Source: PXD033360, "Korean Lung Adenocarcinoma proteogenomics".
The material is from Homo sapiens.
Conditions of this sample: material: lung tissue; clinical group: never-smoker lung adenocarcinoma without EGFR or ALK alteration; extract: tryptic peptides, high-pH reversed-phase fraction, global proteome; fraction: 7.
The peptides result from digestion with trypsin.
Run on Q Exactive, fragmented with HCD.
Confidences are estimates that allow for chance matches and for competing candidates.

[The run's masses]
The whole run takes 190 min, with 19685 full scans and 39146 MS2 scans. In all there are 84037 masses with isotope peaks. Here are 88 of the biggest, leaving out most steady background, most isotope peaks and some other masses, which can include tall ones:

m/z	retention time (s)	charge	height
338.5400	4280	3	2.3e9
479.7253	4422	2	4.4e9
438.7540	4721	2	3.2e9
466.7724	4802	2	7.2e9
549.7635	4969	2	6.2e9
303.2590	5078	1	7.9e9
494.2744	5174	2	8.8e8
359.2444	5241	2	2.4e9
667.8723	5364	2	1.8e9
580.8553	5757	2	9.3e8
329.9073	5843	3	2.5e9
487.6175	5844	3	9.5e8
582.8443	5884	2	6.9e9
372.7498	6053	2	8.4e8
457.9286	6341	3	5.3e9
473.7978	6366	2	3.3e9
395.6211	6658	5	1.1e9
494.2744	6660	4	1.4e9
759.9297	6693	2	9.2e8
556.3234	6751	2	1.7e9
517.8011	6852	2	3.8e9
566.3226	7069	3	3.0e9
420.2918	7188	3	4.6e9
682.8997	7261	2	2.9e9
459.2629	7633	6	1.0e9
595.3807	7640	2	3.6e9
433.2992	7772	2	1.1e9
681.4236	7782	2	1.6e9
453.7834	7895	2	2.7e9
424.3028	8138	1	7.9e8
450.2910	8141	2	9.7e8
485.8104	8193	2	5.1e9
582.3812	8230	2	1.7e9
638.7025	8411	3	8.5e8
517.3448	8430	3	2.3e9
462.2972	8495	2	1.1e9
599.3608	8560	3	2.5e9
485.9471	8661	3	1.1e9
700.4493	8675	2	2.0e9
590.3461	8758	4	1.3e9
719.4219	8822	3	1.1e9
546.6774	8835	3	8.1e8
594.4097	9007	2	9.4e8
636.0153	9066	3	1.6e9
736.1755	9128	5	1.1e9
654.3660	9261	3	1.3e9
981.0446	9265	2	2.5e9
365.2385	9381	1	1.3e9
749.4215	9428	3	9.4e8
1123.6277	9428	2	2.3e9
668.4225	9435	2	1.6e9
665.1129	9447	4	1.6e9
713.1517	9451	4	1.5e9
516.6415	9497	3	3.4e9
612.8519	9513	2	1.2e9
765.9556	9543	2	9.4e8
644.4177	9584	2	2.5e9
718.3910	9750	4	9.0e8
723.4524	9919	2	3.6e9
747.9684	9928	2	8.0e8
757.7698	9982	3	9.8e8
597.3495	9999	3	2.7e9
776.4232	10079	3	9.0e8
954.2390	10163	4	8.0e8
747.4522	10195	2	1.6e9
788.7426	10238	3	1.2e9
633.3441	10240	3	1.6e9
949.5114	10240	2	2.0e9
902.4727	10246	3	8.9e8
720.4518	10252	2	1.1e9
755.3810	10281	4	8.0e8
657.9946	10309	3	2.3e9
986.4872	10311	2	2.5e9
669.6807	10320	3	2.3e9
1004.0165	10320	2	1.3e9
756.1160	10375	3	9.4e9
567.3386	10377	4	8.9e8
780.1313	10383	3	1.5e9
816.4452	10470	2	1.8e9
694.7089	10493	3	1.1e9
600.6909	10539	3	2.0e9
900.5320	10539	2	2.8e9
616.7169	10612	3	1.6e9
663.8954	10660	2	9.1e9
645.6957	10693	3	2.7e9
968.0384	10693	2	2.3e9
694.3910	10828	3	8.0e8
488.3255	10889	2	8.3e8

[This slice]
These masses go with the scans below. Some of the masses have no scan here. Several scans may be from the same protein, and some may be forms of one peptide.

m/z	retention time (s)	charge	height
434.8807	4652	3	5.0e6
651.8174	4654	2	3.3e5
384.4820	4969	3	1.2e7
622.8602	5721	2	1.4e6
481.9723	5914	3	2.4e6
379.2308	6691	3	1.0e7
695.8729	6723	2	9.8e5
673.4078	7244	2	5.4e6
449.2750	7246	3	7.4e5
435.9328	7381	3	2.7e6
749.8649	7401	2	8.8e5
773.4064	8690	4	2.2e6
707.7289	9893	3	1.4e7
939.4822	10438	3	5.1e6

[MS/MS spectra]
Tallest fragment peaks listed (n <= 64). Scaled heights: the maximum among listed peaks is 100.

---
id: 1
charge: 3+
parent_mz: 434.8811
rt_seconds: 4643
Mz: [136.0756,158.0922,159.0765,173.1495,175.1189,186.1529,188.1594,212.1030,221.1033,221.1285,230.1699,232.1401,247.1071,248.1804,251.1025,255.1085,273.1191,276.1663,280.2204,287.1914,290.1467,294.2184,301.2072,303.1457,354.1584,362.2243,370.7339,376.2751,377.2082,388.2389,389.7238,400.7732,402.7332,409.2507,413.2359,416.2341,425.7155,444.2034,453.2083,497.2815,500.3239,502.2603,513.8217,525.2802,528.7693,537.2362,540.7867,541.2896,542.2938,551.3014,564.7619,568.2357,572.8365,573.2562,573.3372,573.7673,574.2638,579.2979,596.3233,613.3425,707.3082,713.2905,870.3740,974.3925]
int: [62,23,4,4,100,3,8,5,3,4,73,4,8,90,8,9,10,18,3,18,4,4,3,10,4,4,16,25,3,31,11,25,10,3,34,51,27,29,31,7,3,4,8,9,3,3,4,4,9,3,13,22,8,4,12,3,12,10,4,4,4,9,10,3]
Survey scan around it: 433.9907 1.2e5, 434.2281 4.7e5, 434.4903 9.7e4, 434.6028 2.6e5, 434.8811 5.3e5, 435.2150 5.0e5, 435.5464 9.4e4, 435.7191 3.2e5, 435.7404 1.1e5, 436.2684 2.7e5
Assigned peaks: 175.1189: y1+, 230.1699: intact tag, 136.0756: Imm-Y, 416.2341: b2+, 388.2389: a2+, 453.2083: y3+, 444.2034: y6++, 425.7155: b5++, 158.0922: y1-NH3+, 568.2357: y4+, 287.1914: b1+, 564.7619: b7++, 273.1191: y2-NH3+, 870.3740: y6-NH3+, 579.2979: b3+, 354.1584: y5-NH3++, 707.3082: y5-NH3+, 290.1467: y2+, 551.3014: a3+
Sequences that fit:
  (tmt)-GEYRDYDR | 99%

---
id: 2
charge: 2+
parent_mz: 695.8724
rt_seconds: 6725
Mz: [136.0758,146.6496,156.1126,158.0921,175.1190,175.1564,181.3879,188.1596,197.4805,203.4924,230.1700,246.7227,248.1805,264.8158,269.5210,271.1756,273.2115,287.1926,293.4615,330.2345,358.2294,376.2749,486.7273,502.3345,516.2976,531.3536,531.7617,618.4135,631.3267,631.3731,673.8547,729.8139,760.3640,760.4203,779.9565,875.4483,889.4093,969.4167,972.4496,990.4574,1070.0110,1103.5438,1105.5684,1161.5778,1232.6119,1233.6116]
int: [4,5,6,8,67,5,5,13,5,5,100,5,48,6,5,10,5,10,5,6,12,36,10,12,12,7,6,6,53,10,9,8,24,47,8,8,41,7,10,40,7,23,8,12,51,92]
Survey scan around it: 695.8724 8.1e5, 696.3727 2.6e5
Assigned peaks: 230.1700: intact tag, 175.1190: y1+, 631.3267: b5+, 760.4203: y6+, 889.4093: b7+, 990.4574: b8+, 760.3640: b6+, 1103.5438: b9+, 502.3345: y4+, 358.2294: b2+, 516.2976: b4+, 271.1756: y2-NH3+, 287.1926: b1+, 631.3731: y5+, 972.4496: b8-H2O+, 158.0921: y1-NH3+, 875.4483: y7+, 330.2345: a2+
Sequences that fit:
  (tmt)-GAGTDEETLIR | 99%

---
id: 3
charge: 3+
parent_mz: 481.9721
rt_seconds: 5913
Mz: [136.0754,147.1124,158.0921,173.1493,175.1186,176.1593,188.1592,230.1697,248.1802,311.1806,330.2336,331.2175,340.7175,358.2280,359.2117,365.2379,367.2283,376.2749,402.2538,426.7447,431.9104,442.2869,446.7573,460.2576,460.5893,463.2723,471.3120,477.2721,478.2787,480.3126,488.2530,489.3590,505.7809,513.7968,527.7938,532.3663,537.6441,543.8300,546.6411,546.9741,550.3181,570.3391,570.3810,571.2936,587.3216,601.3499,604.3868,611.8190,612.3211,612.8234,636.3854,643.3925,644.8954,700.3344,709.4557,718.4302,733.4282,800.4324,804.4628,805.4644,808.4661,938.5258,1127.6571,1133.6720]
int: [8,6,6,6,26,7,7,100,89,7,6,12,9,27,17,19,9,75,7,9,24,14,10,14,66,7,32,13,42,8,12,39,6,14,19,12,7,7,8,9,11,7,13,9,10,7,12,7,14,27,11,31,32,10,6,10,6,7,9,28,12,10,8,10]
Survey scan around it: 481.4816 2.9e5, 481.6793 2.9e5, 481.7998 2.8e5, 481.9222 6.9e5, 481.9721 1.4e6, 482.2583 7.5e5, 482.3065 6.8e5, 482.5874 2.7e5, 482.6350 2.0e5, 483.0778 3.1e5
Assigned peaks: 230.1697: intact tag, 376.2749: y1+, 478.2787: b6++, 489.3590: y2+, 471.3120: b2+, 358.2280: b1+, 570.3810: b3+, 604.3868: y3+, 938.5258: b6-NH3+, 718.4302: y4+, 330.2336: a1+, 709.4557: b4-NH3+
Sequences that fit:
  (tmt)-QIVRNDIK(tmt) | 99%

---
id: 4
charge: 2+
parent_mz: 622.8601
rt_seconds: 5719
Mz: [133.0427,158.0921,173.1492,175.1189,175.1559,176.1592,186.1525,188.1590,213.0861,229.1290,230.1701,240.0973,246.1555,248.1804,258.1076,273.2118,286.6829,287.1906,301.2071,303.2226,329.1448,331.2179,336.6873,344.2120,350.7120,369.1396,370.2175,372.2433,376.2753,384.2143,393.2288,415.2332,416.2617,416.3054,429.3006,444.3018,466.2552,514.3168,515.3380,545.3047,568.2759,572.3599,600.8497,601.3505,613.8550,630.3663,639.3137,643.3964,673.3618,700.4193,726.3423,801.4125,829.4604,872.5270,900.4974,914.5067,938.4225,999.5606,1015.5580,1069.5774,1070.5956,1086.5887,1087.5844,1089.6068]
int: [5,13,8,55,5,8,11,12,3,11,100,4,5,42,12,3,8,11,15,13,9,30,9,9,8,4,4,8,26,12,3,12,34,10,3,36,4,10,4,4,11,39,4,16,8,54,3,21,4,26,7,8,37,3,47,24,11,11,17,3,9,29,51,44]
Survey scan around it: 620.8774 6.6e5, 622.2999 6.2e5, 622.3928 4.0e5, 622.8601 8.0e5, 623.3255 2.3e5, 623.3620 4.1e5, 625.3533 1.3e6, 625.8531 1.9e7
Assigned peaks: 230.1701: intact tag, 175.1189: y1+, 900.4974: b6+, 572.3599: b3+, 829.4604: b5+, 444.3018: b2+, 416.2617: y4+, 331.2179: b1+, 700.4193: b4+, 914.5067: y8+, 158.0921: y1-NH3+, 303.2226: a1+, 229.1290: y2-NH3+, 999.5606: b7+, 416.3054: a2+, 1070.5956: b8+, 329.1448: internal-QEA, 613.8550: parent-H2O++, 246.1555: y2+, 545.3047: y5+, 673.3618: y6+
Sequences that fit:
  (tmt)-TLQQEAVAR | 99%

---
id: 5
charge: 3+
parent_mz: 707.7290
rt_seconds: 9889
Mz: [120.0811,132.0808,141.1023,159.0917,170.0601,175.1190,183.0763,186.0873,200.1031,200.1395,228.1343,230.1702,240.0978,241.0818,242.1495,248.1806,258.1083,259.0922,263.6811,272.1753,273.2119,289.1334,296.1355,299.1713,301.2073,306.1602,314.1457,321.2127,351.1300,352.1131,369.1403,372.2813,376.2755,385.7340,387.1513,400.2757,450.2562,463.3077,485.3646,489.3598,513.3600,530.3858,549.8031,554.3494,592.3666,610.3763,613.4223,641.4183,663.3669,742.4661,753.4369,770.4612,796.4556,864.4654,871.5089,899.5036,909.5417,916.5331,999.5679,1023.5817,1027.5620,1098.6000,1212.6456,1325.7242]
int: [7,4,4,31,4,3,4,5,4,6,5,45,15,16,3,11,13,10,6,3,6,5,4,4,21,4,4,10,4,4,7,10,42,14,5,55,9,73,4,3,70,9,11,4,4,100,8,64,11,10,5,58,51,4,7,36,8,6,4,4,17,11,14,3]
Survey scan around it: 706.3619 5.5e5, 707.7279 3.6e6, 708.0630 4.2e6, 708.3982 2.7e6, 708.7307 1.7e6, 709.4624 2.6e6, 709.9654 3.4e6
Assigned peaks: 610.3763: y3+, 463.3077: y2+, 513.3600: b3+, 641.4183: b4+, 770.4612: b5+, 400.2757: b2+, 796.4556: y4+, 230.1702: intact tag, 376.2755: y1+, 899.5036: b6+, 159.0917: Imm-W, 301.2073: b1+, 1027.5620: b7+, 241.0818: internal-EE-H2O, 240.0978: internal-QE-H2O, 1212.6456: b9+, 258.1083: internal-QE, 1098.6000: b8+, 742.4661: a5+, 372.2813: a2+, 259.0922: internal-EE, 613.4223: a4+, 909.5417: y5+, 369.1403: internal-QEE-H2O, 120.0811: Imm-F, 871.5089: a6+, 273.2119: a1+, 200.1395: internal-NL-CO, 186.0873: internal-AN, 387.1513: internal-QEE, 753.4369: b5-NH3+, 228.1343: internal-NL, 592.3666: y3-H2O+, 485.3646: a3+, 299.1713: internal-ANL, 1023.5817: y6+, 314.1457: internal-QAN, 200.1031: internal-QA, 999.5679: a7+, 1325.7242: b10+, 242.1495: internal-LQ
Sequences that fit:
  (tmt)-AVLQEEQANLWFSK(tmt) | 99%

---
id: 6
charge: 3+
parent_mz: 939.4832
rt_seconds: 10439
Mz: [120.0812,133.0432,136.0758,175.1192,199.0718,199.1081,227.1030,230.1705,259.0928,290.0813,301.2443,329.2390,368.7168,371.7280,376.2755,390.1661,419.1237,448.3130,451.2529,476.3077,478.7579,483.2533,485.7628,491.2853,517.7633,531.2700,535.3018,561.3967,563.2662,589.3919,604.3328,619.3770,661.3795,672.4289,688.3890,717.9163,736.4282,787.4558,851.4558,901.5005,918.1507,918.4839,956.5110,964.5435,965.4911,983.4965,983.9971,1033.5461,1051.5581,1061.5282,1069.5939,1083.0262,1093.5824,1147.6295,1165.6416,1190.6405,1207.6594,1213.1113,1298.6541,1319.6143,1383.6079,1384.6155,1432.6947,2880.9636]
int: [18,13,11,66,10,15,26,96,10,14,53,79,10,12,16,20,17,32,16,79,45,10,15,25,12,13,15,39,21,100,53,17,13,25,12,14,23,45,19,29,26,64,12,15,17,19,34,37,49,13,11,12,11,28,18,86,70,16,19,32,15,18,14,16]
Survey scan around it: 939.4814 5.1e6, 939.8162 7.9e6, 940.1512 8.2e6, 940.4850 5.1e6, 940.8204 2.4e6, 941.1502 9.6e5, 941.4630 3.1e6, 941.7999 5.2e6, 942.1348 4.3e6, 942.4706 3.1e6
Assigned peaks: 589.3919: b3+, 230.1705: intact tag, 1190.6405: y10-NH3+, 476.3077: b2+, 329.2390: b1+, 1207.6594: y10+, 918.4839: parent-CH4SO+++ iso1, 301.2443: a1+, 604.3328: y10++, 787.4558: b5-CH4SO+, 561.3967: a3+, 983.9971: y16++ iso1, 448.3130: a2+, 1319.6143: b9-CH4SO+, 901.5005: b6-CH4SO+, 227.1030: internal-PE, 918.1507: parent-CH4SO+++, 672.4289: b4-CH4SO+, 491.2853: y8++, 736.4282: b4+, 390.1661: internal-PEY, 851.4558: b5+, 983.4965: y16++, 120.0812: Imm-F, 1384.6155: b9+ iso1, 419.1237: internal-C(cam)EE, 965.4911: b6+, 1383.6079: b9+, 199.1081: internal-PE-CO, 964.5435: y8-NH3+, 1432.6947: b10-CH4SO+, 290.0813: internal-C(cam)E, 1061.5282: b7-CH4SO+, 133.0432: Imm-C(cam), 688.3890: y6-NH3+, 136.0758: Imm-Y, 1093.5824: y9-NH3+, 259.0928: internal-EE
Sequences that fit:
  (tmt)-VFIM(ox)DNC(cam)EELIPEYLNFIRGV | 90%

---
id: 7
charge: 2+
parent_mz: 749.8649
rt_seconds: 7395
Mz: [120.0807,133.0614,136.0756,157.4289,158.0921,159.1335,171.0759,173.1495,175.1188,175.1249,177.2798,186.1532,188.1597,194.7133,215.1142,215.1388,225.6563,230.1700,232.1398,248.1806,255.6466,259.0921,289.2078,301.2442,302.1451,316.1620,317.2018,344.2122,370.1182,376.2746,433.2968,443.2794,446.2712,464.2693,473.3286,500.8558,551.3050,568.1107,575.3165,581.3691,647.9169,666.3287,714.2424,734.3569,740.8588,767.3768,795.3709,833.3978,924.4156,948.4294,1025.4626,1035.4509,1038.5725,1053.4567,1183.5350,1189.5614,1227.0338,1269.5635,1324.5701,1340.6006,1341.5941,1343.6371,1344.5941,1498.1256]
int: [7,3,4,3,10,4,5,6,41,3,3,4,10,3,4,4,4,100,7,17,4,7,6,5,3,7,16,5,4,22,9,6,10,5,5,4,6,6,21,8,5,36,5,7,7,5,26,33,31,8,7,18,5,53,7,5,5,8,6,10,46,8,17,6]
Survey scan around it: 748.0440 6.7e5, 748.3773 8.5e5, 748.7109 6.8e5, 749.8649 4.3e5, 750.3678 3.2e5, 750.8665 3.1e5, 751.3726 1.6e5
Assigned peaks: 230.1700: intact tag, 1053.4567: b7+, 175.1188: y1+, 666.3287: b4+, 833.3978: y7+, 924.4156: b6+, 795.3709: b5+, 575.3165: y5+, 1035.4509: y9+, 317.2018: b1+, 446.2712: y4+, 158.0921: y1-NH3+, 948.4294: y8+, 740.8588: parent-H2O++, 259.0921: internal-EE, 232.1398: y2+, 1025.4626: a7+, 316.1620: y3-NH3+, 120.0807: Imm-F, 551.3050: b3+, 289.2078: a1+, 464.2693: b2+, 767.3768: a5+, 215.1388: internal-LT, 215.1142: y2-NH3+
Sequences that fit:
  (tmt)-SFSDEEELTGR | 99%

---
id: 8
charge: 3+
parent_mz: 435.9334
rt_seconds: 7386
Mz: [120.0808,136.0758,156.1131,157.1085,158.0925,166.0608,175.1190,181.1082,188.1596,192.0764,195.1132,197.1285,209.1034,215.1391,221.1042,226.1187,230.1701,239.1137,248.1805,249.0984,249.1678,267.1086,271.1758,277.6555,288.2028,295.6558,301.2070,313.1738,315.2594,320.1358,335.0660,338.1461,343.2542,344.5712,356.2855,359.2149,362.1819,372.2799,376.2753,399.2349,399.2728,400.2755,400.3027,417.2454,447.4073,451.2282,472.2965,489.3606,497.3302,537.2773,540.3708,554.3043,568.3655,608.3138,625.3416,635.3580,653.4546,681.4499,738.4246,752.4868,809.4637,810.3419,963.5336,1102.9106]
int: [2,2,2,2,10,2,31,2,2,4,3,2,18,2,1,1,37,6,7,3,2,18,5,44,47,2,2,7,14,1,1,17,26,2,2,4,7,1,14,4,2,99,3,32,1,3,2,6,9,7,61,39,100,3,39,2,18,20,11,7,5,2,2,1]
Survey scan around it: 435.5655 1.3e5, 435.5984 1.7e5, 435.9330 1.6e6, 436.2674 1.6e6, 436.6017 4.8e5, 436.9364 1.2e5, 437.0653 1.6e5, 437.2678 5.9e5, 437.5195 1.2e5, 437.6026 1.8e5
Assigned peaks: 568.3655: b4+, 400.2755: b2+, 540.3708: a4+, 288.2028: y2+, 277.6555: y4++, 625.3416: y5+, 554.3043: y4+, 230.1701: intact tag, 417.2454: y3+, 175.1190: y1+, 343.2542: b1+, 681.4499: b5+, 209.1034: internal-AH, 267.1086: internal-HE, 653.4546: a5+, 338.1461: internal-AHE, 315.2594: a1+, 738.4246: y6+, 158.0925: y1-NH3+, 497.3302: b3+, 313.1738: y5++, 537.2773: y4-NH3+, 752.4868: b6+, 239.1137: internal-HE-CO, 809.4637: y7+, 271.1758: y2-NH3+, 399.2349: y3-H2O+, 249.0984: internal-HE-H2O, 451.2282: internal-LAHE, 608.3138: y5-NH3+, 181.1082: internal-AH-CO, 963.5336: y9+, 157.1085: y1-H2O+, 226.1187: internal-GPA, 372.2799: a2+, 320.1358: internal-AHE-H2O
Sequences that fit:
  (tmt)-LGPALAHELR | 99%

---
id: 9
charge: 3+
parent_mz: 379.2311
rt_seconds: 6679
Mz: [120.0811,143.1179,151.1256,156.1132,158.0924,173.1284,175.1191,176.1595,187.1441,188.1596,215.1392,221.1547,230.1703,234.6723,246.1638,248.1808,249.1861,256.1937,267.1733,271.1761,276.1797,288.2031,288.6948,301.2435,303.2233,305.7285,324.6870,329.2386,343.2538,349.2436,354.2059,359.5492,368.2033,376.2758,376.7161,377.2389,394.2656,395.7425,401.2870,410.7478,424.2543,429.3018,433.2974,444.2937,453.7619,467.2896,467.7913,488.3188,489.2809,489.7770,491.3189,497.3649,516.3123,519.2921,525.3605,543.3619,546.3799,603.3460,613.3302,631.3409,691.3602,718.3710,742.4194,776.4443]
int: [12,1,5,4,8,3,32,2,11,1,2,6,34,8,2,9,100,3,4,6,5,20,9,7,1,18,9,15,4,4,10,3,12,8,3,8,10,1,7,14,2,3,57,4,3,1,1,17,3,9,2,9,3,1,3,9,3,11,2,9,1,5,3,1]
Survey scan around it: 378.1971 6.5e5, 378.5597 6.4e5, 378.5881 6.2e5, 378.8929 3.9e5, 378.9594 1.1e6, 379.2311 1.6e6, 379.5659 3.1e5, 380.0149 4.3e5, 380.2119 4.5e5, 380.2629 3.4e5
Assigned peaks: 230.1703: intact tag, 175.1191: y1+, 288.2031: y2+, 488.3188: y4+, 368.2033: b4++, 120.0811: Imm-F, 603.3460: y5+, 324.6870: b3++, 631.3409: b3-NH3+, 158.0924: y1-NH3+, 377.2389: b1+, 401.2870: y3+, 271.1761: y2-NH3+, 718.3710: b4-NH3+, 267.1733: b2++, 349.2436: a1+, 742.4194: y6-NH3+, 516.3123: b2-NH3+
Sequences that fit:
  (tmt)-FRDSILR | 99%

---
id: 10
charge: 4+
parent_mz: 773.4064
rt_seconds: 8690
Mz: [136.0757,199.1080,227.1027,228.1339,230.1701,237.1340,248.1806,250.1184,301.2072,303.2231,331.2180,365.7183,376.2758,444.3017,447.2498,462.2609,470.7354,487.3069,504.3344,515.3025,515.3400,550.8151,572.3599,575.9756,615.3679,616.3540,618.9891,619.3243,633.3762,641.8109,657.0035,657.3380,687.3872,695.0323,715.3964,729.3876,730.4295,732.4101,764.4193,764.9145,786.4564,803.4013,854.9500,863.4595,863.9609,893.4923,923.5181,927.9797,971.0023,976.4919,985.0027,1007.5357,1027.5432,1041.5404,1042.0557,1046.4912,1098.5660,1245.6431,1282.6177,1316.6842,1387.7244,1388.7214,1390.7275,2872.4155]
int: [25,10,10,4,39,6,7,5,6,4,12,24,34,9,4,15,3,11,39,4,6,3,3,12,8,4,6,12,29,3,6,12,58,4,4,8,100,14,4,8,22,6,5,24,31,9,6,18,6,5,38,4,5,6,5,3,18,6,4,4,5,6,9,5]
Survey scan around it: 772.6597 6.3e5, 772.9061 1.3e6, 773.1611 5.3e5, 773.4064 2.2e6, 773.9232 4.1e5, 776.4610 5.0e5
Assigned peaks: 730.4295: y4+, 687.3872: b5+, 504.3344: y2+, 230.1701: intact tag, 985.0027: b16++, 376.2758: y1+, 863.9609: b14++ iso1, 633.3762: y3+, 136.0757: Imm-Y, 365.7183: y4++, 863.4595: b14++, 786.4564: b6+, 1098.5660: b18++, 927.9797: b15++, 462.2609: b7++, 732.4101: b12++, 619.3243: b15+++ iso1, 575.9756: b14+++, 657.3380: b16+++ iso1, 331.2180: b1+, 487.3069: y2-NH3+, 199.1080: internal-PE-CO, 227.1027: internal-PE, 444.3017: b2+, 893.4923: y5+, 615.3679: y3-H2O+, 1041.5404: b17++, 657.0035: b16+++, 923.5181: b7+, 618.9891: b15+++, 237.1340: internal-VH, 515.3400: b3+, 976.4919: b16-NH3++, 854.9500: b14-NH3++, 616.3540: y3-NH3+, 1007.5357: y6+, 228.1339: internal-NL, 303.2231: a1+, 447.2498: y5++, 572.3599: b4+
Sequences that fit:
  (tmt)-TLAGDVHIVRGDFDENLNYPEQK(tmt) isolated at M+2 | 99%

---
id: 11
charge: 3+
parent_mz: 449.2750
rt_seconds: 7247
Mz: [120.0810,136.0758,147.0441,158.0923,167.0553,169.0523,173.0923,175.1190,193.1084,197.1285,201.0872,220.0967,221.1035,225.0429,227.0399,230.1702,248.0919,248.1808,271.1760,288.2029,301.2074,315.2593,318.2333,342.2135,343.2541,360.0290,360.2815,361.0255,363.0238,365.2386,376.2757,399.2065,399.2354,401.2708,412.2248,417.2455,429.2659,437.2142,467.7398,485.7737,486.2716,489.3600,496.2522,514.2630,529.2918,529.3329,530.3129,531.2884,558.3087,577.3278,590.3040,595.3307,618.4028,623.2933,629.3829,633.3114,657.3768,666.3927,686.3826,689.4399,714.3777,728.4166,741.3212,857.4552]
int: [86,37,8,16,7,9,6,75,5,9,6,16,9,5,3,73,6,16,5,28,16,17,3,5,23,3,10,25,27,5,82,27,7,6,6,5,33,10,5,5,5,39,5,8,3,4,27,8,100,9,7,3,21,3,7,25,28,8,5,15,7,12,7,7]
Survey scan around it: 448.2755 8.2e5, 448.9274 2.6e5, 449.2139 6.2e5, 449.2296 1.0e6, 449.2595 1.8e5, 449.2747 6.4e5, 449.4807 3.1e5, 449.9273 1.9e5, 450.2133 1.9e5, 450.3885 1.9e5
Assigned peaks: 558.3087: b3+, 376.2757: y1+, 230.1702: intact tag, 489.3600: y2+, 429.2659: b2+, 657.3768: b4+, 530.3129: a3+, 618.4028: y3+, 301.2074: b1+, 689.4399: y4+, 728.4166: b5+, 629.3829: a4+, 857.4552: b6+, 401.2708: a2+
Sequences that fit:
  (tmt)-AQEVAELK(tmt) | 99%

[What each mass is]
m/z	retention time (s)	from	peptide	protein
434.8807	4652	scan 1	(tmt)-GEYRDYDR	SRRT
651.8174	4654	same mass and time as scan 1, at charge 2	(tmt)-GEYRDYDR	SRRT
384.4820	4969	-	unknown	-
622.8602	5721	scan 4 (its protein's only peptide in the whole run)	(tmt)-TLQQEAVAR	OSBPL5 (rests on one peptide)
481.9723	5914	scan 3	(tmt)-QIVRNDIK(tmt)	SRRT
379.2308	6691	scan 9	(tmt)-FRDSILR	FASN
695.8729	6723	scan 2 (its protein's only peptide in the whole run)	(tmt)-GAGTDEETLIR	ANXA13 (rests on one peptide)
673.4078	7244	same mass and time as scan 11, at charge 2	(tmt)-AQEVAELK(tmt)	FTSJ3
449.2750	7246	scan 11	(tmt)-AQEVAELK(tmt)	FTSJ3
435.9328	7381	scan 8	(tmt)-LGPALAHELR	SELENBP1
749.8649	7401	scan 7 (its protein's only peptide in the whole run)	(tmt)-SFSDEEELTGR	SH3TC1 (rests on one peptide)
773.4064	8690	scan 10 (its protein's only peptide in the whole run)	(tmt)-TLAGDVHIVRGDFDENLNYPEQK(tmt) isolated at M+2	VPS29 (rests on one peptide)
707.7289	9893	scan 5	(tmt)-AVLQEEQANLWFSK(tmt)	FTSJ3
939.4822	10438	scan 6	(tmt)-VFIM(ox)DNC(cam)EELIPEYLNFIRGV	HSP90AA1

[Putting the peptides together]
- Scans 1 and 3: 2 peptides of Serrate RNA effector molecule homolog (SRRT, Q9BXP5). These scans cover residues 53-60 and 515-522 of its 876 residues.
- Scans 5 and 11: 2 peptides of pre-rRNA 2'-O-ribose RNA methyltransferase FTSJ3 (FTSJ3, Q8IY81). These scans cover residues 377-384 and 519-532 of its 847 residues.